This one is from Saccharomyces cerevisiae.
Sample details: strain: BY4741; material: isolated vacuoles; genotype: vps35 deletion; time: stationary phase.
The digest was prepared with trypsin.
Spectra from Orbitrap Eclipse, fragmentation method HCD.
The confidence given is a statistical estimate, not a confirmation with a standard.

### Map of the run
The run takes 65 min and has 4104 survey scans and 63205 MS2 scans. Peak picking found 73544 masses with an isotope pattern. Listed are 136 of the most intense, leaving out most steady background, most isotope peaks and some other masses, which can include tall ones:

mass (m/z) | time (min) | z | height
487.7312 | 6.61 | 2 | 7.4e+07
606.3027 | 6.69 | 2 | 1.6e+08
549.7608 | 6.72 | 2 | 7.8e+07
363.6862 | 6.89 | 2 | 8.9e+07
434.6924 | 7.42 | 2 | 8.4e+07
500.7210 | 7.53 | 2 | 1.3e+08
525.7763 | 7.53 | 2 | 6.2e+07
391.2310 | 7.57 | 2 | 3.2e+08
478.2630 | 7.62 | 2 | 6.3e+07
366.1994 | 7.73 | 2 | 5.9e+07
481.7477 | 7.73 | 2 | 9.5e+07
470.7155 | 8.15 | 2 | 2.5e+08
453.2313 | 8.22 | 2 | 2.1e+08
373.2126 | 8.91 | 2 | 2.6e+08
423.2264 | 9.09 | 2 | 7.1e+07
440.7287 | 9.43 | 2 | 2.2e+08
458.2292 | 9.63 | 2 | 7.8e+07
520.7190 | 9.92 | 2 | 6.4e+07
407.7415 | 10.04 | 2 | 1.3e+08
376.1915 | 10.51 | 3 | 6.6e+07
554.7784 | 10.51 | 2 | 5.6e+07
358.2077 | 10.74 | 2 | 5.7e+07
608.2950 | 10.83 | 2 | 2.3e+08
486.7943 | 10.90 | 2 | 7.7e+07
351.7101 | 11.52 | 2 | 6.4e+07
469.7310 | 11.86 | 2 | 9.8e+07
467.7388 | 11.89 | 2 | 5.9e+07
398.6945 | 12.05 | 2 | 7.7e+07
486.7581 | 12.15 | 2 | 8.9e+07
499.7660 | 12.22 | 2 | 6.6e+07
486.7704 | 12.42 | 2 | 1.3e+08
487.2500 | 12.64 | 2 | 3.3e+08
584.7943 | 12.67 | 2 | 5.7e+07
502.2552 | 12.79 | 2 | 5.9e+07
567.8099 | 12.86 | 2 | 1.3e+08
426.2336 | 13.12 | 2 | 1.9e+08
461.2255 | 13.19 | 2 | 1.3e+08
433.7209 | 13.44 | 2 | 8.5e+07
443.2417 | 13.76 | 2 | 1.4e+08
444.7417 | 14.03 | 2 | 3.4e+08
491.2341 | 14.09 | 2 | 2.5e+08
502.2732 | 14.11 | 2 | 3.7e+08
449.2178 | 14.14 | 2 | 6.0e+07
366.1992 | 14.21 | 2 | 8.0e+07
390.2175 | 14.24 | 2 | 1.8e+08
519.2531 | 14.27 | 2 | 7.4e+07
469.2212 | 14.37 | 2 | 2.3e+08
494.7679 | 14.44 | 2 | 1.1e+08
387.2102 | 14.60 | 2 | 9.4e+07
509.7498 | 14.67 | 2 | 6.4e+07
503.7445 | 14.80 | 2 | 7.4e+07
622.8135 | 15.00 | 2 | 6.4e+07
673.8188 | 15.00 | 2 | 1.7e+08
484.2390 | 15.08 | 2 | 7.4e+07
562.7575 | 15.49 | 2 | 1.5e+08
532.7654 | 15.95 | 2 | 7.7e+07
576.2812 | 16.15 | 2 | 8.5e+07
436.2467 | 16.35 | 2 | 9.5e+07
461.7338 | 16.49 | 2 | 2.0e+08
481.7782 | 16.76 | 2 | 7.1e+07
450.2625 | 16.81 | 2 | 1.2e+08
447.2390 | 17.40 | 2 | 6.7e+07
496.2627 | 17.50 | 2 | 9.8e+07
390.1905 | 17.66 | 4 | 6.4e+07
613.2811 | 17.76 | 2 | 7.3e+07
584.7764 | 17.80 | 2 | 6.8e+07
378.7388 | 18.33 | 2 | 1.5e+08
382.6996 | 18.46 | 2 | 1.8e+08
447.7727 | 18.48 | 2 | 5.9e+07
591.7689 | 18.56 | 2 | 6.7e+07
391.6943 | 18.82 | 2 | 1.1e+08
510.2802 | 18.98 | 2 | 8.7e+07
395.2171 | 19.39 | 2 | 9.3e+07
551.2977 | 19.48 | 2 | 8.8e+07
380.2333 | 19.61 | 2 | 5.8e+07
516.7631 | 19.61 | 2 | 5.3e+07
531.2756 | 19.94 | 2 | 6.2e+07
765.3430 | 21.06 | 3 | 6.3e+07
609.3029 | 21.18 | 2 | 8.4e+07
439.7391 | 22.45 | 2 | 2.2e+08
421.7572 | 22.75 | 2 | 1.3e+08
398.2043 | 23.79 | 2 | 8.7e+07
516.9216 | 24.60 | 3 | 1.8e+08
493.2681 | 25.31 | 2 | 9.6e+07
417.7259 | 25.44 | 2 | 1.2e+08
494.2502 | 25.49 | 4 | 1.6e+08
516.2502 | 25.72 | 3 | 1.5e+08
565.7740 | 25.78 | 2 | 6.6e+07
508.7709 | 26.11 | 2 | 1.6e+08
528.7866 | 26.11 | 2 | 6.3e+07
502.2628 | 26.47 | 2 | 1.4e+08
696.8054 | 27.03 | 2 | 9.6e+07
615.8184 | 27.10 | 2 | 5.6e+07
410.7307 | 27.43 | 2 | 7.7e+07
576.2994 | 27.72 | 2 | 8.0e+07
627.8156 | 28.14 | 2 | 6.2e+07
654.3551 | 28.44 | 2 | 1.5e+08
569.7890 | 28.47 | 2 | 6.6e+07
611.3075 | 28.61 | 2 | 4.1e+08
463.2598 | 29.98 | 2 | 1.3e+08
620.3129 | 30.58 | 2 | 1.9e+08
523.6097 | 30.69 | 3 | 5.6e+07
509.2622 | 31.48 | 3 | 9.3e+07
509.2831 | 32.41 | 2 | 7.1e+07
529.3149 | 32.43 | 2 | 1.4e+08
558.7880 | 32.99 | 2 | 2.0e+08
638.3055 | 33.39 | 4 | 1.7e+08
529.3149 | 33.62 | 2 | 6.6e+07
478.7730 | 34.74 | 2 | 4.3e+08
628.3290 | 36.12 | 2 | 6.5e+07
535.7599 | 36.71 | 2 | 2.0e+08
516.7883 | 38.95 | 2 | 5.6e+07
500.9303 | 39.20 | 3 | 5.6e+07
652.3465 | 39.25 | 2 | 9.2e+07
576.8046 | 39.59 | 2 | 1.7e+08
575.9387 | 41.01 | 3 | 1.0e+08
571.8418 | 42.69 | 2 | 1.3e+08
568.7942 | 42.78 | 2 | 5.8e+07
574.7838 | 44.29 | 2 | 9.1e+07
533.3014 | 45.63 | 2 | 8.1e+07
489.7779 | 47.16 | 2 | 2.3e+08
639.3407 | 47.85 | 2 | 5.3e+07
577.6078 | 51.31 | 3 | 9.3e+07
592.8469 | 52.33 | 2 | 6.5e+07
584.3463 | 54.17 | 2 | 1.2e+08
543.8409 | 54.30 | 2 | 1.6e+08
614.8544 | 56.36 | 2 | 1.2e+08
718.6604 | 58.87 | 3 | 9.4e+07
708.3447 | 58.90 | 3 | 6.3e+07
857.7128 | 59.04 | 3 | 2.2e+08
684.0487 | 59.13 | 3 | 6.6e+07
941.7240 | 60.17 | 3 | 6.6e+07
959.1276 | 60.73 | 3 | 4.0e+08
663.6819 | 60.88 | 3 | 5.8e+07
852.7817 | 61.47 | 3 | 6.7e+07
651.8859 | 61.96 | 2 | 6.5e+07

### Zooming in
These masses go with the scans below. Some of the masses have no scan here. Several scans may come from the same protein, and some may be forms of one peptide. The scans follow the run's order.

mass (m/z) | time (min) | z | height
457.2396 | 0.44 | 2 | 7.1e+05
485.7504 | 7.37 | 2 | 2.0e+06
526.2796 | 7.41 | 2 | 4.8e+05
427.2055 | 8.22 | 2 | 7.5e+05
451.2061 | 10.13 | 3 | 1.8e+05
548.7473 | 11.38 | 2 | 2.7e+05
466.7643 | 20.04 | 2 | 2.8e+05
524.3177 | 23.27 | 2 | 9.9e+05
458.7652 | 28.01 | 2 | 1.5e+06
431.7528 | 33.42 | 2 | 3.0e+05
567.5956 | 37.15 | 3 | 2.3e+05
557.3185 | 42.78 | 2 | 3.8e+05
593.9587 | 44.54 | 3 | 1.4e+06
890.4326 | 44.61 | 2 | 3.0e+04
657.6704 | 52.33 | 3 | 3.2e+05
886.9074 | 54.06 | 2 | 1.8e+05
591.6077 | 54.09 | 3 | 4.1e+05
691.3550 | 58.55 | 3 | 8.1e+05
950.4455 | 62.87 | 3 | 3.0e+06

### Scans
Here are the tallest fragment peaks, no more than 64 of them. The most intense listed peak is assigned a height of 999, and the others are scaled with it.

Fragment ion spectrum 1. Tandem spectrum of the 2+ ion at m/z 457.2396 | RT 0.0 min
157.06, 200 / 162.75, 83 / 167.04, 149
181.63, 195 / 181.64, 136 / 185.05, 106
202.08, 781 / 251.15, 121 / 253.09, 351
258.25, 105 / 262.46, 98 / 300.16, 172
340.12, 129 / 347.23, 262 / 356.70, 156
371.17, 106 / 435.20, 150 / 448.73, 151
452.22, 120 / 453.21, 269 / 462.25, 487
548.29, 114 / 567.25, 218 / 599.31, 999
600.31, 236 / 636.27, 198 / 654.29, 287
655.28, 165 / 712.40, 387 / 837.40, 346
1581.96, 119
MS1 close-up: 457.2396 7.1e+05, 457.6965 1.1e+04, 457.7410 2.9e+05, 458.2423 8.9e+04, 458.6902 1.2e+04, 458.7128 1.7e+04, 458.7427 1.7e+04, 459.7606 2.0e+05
Fragment matches: b2-NH3 (185.05), b2 (202.08), IH internal (251.15), HD internal (253.09), y5 2+ (300.16), HDS internal (340.12), y3 (347.23), y6 2+ (356.70), b4-NH3 (435.20), precursor-NH3 2+ (448.73), b4 (452.22), IHDS internal (453.21), y4 (462.25), b5 (567.25), y5 (599.31), b6-H2O (636.27), b6 (654.29), y6 (712.40)
Best candidate: SNIHDSIK, 0.99
Protein: Nuclear segregation protein BFR1 (BFR1, P38934)

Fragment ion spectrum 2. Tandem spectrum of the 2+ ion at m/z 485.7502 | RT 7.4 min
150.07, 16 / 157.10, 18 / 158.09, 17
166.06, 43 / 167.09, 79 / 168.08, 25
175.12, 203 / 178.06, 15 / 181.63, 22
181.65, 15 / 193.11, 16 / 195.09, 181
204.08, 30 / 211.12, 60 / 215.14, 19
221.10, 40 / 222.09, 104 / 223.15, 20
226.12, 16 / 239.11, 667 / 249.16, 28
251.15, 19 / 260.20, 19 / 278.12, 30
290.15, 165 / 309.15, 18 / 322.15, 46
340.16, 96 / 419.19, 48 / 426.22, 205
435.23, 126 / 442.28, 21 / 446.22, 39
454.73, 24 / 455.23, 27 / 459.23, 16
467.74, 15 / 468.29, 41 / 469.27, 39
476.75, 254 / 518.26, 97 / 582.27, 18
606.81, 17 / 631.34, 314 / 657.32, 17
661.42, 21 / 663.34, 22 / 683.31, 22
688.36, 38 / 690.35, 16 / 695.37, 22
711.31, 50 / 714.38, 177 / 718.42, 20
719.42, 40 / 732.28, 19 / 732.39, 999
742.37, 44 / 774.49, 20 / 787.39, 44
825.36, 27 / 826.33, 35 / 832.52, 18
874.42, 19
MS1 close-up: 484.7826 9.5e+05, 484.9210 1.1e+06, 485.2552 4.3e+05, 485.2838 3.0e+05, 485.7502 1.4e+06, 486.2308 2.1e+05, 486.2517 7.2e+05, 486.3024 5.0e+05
Fragment matches: y1-NH3 (158.09), y1 (175.12), a2 (211.12), TL internal (215.14), b2-H2O (221.10), b2 (239.11), y2 (290.15), b3-H2O (322.15), b3 (340.16), y3 (419.19), y7-H2O 2+ (426.22), y7 2+ (435.23), precursor-H2O 2+ (476.75), y4 (518.26), y5 (631.34), b6-H2O (663.34), y6-H2O (714.38), y6 (732.39)
Best candidate: THTLVEDR, 0.99
Protein: Cell division control protein 10 (CDC10, P25342)

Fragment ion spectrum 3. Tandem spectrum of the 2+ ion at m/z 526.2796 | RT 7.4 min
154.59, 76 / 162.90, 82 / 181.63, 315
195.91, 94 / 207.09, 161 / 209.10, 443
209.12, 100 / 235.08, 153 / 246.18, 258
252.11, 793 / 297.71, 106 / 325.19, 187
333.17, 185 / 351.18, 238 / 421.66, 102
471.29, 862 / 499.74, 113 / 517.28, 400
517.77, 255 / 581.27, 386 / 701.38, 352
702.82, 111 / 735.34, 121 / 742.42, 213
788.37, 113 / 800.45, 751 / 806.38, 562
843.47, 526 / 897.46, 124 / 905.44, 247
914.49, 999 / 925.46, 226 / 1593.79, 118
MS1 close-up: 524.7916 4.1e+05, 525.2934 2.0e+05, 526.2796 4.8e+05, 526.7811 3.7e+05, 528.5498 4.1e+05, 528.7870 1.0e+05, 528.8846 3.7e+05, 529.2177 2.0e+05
Fragment matches: b2-NH3 (235.08), y2 (246.18), b2 (252.11), PGAV internal (325.19), b3-H2O (333.17), b3 (351.18), y5 (471.29), precursor-H2O 2+ (517.28), precursor-NH3 2+ (517.77), b5 (581.27), y7 (701.38), b7 (735.34), b8-H2O (788.37), y8 (800.45), b8 (806.38), y9-NH3 (897.46), b9 (905.44), y9 (914.49)
Best candidate: HNVTEPGAVK, 0.99
Protein: T-complex protein 1 subunit theta (CCT8, P47079)

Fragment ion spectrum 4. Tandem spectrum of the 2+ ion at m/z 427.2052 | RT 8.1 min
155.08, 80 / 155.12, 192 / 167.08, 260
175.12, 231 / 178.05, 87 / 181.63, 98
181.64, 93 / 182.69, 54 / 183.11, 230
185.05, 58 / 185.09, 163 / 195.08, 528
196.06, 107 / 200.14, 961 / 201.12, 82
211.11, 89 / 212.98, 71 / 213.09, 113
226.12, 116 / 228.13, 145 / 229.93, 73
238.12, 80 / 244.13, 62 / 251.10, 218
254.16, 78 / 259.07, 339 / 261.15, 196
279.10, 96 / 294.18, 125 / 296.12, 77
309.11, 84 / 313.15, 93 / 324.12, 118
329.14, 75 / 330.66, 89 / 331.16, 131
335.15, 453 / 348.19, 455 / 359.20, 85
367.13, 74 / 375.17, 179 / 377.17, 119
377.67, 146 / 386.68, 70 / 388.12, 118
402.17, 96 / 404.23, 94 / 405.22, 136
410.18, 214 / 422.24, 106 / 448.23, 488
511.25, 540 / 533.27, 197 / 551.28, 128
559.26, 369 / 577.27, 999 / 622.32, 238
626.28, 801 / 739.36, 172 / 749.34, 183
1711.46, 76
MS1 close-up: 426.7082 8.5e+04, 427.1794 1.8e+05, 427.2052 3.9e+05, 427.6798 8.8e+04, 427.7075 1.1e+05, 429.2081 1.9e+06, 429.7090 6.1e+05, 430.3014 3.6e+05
Fragment matches: a2 (200.14), b2-NH3 (211.11), b2 (228.13), y2-NH3 (244.13), y2 (261.15), y3-NH3 (331.16), y3 (348.19), y4 (511.25), y5 (626.28), y6 (739.36)
Best candidate: NLDYSNK, 0.99
Protein: Nuclear segregation protein BFR1 (BFR1, P38934)

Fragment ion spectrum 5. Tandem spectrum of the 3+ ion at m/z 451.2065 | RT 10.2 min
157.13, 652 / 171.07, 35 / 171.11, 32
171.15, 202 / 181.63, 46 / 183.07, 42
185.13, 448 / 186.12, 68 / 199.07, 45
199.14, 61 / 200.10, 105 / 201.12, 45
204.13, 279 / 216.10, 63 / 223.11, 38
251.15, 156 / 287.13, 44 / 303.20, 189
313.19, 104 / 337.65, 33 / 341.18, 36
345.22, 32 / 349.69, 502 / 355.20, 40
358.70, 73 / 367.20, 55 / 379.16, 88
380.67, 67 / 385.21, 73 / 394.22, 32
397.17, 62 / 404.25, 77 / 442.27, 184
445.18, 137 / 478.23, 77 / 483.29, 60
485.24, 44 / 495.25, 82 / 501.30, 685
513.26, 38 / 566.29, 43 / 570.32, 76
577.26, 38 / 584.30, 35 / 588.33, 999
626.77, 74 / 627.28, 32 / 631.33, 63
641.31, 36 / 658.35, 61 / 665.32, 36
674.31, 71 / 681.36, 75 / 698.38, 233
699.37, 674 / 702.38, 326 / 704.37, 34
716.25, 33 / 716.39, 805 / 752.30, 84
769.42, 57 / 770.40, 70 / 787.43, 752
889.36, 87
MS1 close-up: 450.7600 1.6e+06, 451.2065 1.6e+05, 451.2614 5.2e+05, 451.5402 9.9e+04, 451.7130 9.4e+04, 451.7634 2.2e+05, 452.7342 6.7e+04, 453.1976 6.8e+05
Fragment matches: y7 2+ (445.18), y10 2+ (626.77), y6 (752.30), y7 (889.36)
Best candidate: VSYIHNDSC(cam)TR, 0.85
Protein: mRNA-capping enzyme subunit beta (CET1, O13297)
Probably mixed in: LAQSPTVGK, charge 2, m/z 450.76; its peaks: b2 (185.13), y2 (204.13), y3 (303.20), b3 (313.19), y4 (404.25), y5 (501.30), y6 (588.33), y7 (716.39), y8 (787.43)

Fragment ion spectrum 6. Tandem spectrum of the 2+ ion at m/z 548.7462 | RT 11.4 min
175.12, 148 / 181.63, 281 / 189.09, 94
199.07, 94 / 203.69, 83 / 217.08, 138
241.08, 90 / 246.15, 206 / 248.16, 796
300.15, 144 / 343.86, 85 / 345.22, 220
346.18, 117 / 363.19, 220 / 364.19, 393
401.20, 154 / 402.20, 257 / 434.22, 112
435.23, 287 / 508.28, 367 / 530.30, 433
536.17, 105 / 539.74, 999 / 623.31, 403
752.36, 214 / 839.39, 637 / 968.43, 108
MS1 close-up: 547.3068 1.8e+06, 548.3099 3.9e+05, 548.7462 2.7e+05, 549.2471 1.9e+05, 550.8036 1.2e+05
Fragment matches: y1 (175.12), ES-CO internal (189.09), ES-H2O internal (199.07), ES internal (217.08), b2-NH3 (241.08), y2 (246.15), y3 (345.22), y4 (508.28), precursor-H2O 2+ (539.74), y5 (623.31), y6 (752.36), y7 (839.39), y8 (968.43)
Best candidate: QESEDYVAR, 0.99
Protein: Telomere length regulator protein RIF1 (RIF1, P29539)

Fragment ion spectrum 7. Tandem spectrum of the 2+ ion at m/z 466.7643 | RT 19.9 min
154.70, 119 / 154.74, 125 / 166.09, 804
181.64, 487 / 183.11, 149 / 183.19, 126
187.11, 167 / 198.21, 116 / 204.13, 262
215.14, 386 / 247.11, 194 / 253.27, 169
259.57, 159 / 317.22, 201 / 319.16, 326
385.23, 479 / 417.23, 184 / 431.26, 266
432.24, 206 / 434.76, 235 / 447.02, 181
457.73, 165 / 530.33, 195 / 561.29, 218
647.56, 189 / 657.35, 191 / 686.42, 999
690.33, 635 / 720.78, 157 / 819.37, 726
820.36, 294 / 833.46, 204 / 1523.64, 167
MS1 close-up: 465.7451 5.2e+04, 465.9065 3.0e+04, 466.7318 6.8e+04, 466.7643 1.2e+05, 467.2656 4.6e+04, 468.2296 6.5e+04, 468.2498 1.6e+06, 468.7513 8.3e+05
Fragment matches: b2-CH4SO (183.11), y2-NH3 (187.11), y2 (204.13), b2 (247.11), y3 (317.22), y8-CH4SO 2+ (385.23), y8 2+ (417.23), y4 (431.26), precursor-CH4SO 2+ (434.76), y5 (530.33), y7 (686.42), y8 (833.46)
Best candidate: VM(ox)GVVNIGK, 0.99
Protein: Uncharacterized membrane protein YJR124C (YJR124C, P47159)

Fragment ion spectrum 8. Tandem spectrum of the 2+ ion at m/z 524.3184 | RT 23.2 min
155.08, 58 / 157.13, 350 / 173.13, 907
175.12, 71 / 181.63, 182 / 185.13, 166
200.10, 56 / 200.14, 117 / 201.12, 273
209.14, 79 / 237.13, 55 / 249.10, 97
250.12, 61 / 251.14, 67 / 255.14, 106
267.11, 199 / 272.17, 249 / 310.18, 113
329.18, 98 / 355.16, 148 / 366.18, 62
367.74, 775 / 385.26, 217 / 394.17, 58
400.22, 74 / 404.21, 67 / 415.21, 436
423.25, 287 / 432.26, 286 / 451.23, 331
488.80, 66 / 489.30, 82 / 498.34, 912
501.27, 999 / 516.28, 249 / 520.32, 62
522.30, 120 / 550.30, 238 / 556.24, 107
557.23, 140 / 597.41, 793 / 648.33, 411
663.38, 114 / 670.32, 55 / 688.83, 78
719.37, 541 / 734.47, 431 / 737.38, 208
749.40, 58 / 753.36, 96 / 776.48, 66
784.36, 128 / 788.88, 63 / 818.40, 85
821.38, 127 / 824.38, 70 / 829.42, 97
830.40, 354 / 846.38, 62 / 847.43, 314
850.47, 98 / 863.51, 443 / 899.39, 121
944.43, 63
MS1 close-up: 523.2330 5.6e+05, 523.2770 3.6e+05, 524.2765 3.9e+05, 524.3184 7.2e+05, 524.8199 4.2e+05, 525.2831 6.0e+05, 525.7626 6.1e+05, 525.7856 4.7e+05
Fragment matches: a2 (157.13), y1 (175.12), b2 (185.13), HV-CO internal (209.14), HV internal (237.13), EH-H2O internal (249.10), y2-NH3 (255.14), EH internal (267.11), y2 (272.17), EHV internal (366.18), y6 2+ (367.74), y3 (385.26), y7 2+ (432.26), b4 (451.23), y8 2+ (488.80), y8 2+ isotope (489.30), y4 (498.34), a5 (522.30), b5 (550.30), y5 (597.41), b6 (663.38), y6 (734.47), y7 (863.51)
Best candidate: AIEHVIIPR, 0.99
Protein: V-type proton ATPase subunit D (VMA8, P32610)

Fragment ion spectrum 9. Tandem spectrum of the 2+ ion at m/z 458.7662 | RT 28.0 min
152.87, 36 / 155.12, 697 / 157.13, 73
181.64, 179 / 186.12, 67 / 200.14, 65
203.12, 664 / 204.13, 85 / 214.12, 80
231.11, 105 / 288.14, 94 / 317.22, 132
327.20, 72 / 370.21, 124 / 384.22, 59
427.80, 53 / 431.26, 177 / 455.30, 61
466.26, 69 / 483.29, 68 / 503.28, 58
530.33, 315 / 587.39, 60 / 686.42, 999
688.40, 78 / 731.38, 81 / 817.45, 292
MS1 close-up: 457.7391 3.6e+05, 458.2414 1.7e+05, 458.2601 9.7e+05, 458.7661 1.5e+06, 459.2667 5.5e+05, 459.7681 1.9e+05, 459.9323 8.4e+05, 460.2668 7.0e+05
Compared with scan 7, the neutral mass is about 16.00 Da lighter. Shared peaks include scan 7's y2, y3, y4, y5 and y7. Moved by the same mass: that scan's b2 to 231.11, y8 to 817.45.
Fragment matches: y2-H2O (186.12), a2 (203.12), y2 (204.13), VN internal (214.12), b2 (231.11), b3 (288.14), y3 (317.22), VNI internal (327.20), GVVN internal (370.21), VNIG internal (384.22), y4 (431.26), y5 (530.33), y7 (686.42), y8 (817.45)
Best candidate: VMGVVNIGK, 0.99
Protein: Uncharacterized membrane protein YJR124C (YJR124C, P47159)

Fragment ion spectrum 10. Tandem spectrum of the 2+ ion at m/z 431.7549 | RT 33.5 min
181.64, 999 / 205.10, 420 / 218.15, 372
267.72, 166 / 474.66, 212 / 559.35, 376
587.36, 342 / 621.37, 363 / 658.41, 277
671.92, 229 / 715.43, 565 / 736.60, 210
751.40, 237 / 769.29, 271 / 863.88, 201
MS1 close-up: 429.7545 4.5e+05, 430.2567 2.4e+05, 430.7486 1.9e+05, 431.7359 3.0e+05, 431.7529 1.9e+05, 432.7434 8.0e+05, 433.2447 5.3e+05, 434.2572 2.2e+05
Fragment matches: b2 (205.10), y2 (218.15), y5 (559.35), y6 (658.41), y7 (715.43)
Best candidate: FGVIIDAK, 0.99
Protein: mRNA-capping enzyme subunit beta (CET1, O13297)

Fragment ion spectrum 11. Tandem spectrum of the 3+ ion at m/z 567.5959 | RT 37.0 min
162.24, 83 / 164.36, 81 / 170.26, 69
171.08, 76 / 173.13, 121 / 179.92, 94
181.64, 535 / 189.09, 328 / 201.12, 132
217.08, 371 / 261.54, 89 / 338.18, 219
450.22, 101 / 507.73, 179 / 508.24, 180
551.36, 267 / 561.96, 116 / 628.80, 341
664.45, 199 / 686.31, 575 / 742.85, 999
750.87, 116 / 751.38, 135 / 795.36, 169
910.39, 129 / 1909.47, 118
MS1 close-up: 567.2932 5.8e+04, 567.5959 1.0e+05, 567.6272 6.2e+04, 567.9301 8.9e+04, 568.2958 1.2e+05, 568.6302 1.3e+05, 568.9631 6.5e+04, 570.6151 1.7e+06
Fragment matches: a2 (189.09), b2 (217.08), y2 (338.18), y6 2+ (450.22), y7 2+ (507.73), y7 2+ isotope (508.24), y9 2+ (628.80), y10 2+ (686.31), y11 2+ (742.85)
Best candidate: SELDELDREEFYR, 0.99
Protein: V-type proton ATPase subunit D (VMA8, P32610)

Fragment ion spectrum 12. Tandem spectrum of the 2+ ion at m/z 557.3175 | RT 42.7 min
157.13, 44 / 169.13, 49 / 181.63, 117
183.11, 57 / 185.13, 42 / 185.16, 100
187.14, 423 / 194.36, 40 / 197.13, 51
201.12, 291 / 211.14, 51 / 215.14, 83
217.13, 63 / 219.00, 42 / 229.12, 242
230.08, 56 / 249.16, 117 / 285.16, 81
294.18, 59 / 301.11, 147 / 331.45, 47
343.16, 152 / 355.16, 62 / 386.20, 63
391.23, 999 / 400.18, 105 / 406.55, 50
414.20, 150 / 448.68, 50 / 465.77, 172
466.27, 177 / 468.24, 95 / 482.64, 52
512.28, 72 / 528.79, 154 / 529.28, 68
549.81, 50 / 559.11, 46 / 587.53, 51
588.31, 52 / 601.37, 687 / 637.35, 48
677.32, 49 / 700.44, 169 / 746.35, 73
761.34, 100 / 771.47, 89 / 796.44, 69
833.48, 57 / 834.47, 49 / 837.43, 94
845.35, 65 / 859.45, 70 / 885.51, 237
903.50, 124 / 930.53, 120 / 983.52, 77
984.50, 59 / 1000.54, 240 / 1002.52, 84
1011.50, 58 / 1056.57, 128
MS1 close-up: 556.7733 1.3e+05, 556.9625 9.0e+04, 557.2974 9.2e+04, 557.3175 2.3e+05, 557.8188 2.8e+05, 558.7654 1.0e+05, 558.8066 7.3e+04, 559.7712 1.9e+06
Fragment matches: VP-CO internal (169.13), VP internal (197.13), a2 (201.12), PI internal (211.14), b2 (229.12), DN internal (230.08), NAV internal (285.16), y2 (294.18), DNA internal (301.11), b3 (343.16), y3 (391.23), DNAV internal (400.18), b4 (414.20), y5 (601.37), y6 (700.44), y7 (771.47), y8 (885.51), y9-NH3 (983.52), y9 (1000.54)
Best candidate: IDNAVPIPFK, 0.99
Protein: RNA polymerase I-specific transcription initiation factor RRN10 (RRN10, P38204)

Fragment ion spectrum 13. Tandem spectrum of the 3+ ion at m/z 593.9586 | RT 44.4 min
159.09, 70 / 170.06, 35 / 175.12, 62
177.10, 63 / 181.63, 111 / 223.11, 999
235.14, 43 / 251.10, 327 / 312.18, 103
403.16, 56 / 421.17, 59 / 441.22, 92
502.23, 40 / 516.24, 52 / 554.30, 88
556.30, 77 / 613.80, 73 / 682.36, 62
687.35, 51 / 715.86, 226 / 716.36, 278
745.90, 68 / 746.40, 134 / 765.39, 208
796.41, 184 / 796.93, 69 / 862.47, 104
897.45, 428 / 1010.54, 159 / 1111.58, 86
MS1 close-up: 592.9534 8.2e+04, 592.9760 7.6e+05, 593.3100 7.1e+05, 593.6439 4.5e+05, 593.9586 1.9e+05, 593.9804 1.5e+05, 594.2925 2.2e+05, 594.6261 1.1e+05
Fragment matches: y1 (175.12), a2 (223.11), b2 (251.10), y2 (312.18), GFDT internal (421.17), y3 (441.22), y4 (554.30), y9 2+ (556.30), y10 2+ (613.80), y5 (682.36), y11 2+ (687.35), y12 2+ (715.86), y12 2+ isotope (716.36), y13 2+ (765.39), y6 (796.41), y7 (897.45), y8 (1010.54), y9 (1111.58)
Best candidate: SYVGFDTITNQIEHR, 0.99
Protein: Cell division control protein 10 (CDC10, P25342)

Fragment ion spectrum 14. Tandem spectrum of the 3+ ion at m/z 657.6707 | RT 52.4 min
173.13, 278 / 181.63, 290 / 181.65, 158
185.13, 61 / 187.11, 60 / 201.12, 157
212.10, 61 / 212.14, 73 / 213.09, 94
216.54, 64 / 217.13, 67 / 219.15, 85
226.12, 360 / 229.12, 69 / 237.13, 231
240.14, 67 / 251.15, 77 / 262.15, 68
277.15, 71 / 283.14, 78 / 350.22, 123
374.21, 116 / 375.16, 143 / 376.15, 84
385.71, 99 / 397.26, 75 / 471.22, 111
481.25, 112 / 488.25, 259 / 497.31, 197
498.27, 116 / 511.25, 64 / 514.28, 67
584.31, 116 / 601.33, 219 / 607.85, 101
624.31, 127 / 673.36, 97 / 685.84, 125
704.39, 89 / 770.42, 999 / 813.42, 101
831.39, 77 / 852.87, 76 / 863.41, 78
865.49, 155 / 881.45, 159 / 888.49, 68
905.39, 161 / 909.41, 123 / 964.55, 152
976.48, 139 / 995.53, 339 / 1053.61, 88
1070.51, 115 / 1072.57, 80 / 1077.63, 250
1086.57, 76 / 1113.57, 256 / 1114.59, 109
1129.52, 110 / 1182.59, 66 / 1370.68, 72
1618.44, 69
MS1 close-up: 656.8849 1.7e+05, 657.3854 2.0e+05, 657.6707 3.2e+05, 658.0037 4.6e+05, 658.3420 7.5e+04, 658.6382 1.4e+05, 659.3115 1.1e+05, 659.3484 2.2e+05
Fragment matches: b2 (212.10), PYL internal (374.21), b3 (375.16), PDY internal (376.15), y6 2+ (385.71), y3 (397.26), b4-NH3 (471.22), b4 (488.25), y8 2+ (498.27), b5-NH3 (584.31), b5 (601.33), PFEHL internal (624.31), y5 (673.36), y11 2+ (685.84), y6 (770.42), b7 (813.42), y7-NH3 (881.45), b8 (976.48), y8 (995.53), y11 (1370.68)
Best candidate: NPYLIPDYPQPFEHLK, 0.99
Protein: Pre-rRNA-processing protein IPI1 (IPI1, P38803)

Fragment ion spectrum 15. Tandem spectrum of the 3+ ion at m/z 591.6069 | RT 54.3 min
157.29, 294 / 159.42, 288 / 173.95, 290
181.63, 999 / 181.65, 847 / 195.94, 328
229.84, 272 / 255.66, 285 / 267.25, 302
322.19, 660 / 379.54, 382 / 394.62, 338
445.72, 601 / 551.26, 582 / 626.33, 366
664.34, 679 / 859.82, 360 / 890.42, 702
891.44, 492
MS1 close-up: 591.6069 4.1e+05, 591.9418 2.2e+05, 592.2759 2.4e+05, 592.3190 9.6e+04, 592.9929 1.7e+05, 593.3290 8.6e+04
Fragment matches: y2 (322.19), y7 2+ (445.72), y4 (551.26), y5 (664.34)
Best candidate: QFESYIDPEINDFR, 0.90
Protein: V-type proton ATPase subunit D (VMA8, P32610)

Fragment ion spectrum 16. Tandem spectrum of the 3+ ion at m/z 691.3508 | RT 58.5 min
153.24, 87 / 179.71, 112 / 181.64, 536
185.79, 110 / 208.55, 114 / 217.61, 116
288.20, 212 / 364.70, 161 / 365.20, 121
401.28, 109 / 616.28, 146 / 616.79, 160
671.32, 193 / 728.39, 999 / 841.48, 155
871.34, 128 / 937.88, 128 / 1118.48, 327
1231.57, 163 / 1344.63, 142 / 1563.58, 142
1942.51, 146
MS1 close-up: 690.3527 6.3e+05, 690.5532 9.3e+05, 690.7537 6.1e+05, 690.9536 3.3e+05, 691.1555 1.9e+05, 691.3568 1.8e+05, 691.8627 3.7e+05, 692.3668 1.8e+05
Fragment matches: y2 (288.20), y6 2+ (364.70), b11 2+ (616.28), b6 (671.32), y6 (728.39), y7 (841.48), b10 (1118.48), b11 (1231.57), b12 (1344.63)
Best candidate: DRNEGVFEGNIIPDIDLR, 0.90
Protein: RNA polymerase I-specific transcription initiation factor RRN10 (RRN10, P38204)

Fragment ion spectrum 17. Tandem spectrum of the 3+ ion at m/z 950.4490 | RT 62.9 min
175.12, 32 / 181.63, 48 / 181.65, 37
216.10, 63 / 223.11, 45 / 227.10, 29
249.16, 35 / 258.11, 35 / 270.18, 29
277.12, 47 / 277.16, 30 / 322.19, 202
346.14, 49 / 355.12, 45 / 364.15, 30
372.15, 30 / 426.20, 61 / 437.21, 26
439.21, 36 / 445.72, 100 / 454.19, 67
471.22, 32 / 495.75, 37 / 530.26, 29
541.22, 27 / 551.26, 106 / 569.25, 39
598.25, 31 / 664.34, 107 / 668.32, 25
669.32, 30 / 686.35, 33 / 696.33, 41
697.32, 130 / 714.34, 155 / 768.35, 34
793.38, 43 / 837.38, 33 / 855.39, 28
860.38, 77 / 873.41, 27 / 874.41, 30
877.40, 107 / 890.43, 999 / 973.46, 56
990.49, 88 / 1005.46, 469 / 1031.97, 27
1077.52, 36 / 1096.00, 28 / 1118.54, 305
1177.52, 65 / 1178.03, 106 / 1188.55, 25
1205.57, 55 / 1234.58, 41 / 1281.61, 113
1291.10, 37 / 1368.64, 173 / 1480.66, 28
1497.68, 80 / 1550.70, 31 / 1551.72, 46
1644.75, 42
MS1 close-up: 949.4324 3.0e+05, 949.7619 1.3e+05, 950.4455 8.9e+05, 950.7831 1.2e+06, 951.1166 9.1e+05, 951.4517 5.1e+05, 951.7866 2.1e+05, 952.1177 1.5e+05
Compared with scan 15, the neutral mass is about 1076.53 Da heavier. Shared peaks include scan 15's y2, y4, y5 and y7 2+.
Fragment matches: y1 (175.12), SQ internal (216.10), PE internal (227.10), YL-CO internal (249.16), b2 (258.11), FE internal (277.12), YL internal (277.16), y2 (322.19), FES-H2O internal (346.14), b3-NH3 (355.12), FES internal (364.15), b3 (372.15), y3 (437.21), y7 2+ (445.72), b4-NH3 (454.19), b4 (471.22), b5-NH3 (541.22), y4 (551.26), PEIND internal (569.25), b6-NH3 (598.25), y5 (664.34), a7 (686.35), b7-H2O (696.33), b7-NH3 (697.32), b7 (714.34), y6 (793.38), b8-NH3 (860.38), y7-NH3 (873.41), b8 (877.40), y7 (890.43), b9-NH3 (973.46), b9 (990.49), y8 (1005.46), b10 (1077.52), y9 (1118.54), b11-NH3 (1188.55), b11 (1205.57), y10 (1281.61), y11 (1368.64), y12-NH3 (1480.66), y12 (1497.68), b14-H2O (1550.70), b14-H2O isotope (1551.72), y13 (1644.75)
Best candidate: QENVSGVYLSQFESYIDPEINDFR, 0.99
Protein: V-type proton ATPase subunit D (VMA8, P32610)

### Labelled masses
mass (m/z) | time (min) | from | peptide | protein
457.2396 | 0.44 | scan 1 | SNIHDSIK | BFR1
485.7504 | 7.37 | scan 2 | THTLVEDR | CDC10
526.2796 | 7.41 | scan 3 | HNVTEPGAVK | CCT8
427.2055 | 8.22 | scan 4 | NLDYSNK | BFR1
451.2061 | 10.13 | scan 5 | VSYIHNDSC(cam)TR | CET1
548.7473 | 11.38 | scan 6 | QESEDYVAR | RIF1
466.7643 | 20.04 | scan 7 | VM(ox)GVVNIGK | YJR124C
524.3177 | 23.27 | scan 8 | AIEHVIIPR | VMA8
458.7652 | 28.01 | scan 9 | VMGVVNIGK | YJR124C
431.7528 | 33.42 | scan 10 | FGVIIDAK | CET1
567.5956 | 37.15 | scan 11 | SELDELDREEFYR | VMA8
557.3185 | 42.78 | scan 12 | IDNAVPIPFK | RRN10
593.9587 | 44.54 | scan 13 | SYVGFDTITNQIEHR | CDC10
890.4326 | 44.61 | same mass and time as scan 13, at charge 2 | SYVGFDTITNQIEHR | CDC10
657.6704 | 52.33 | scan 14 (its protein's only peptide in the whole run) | NPYLIPDYPQPFEHLK | IPI1 (rests on one peptide)
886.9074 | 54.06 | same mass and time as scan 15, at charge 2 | QFESYIDPEINDFR | VMA8
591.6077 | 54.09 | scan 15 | QFESYIDPEINDFR | VMA8
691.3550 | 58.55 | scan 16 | DRNEGVFEGNIIPDIDLR | RRN10
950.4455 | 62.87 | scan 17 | QENVSGVYLSQFESYIDPEINDFR | VMA8

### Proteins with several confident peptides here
- Scans 1 and 4: 2 peptides of Nuclear segregation protein BFR1 (BFR1, P38934). These scans cover residues 76-83 and 439-445 of its 470 residues.
- Scans 2 and 13: 2 peptides of Cell division control protein 10 (CDC10, P25342). These scans cover residues 11-25 and 81-88 of its 322 residues.
- Scans 5 and 10: 2 peptides of mRNA-capping enzyme subunit beta (CET1, O13297). These scans cover residues 310-317 and 459-469 of its 549 residues.
- Scans 8, 11, 15 and 17: 4 peptides of V-type proton ATPase subunit D (VMA8, P32610). These scans cover residues 98-121, 172-180 and 190-202 of its 256 residues.
- Scans 12 and 16: 2 peptides of RNA polymerase I-specific transcription initiation factor RRN10 (RRN10, P38204). These scans cover residues 31-40 and 52-69 of its 145 residues.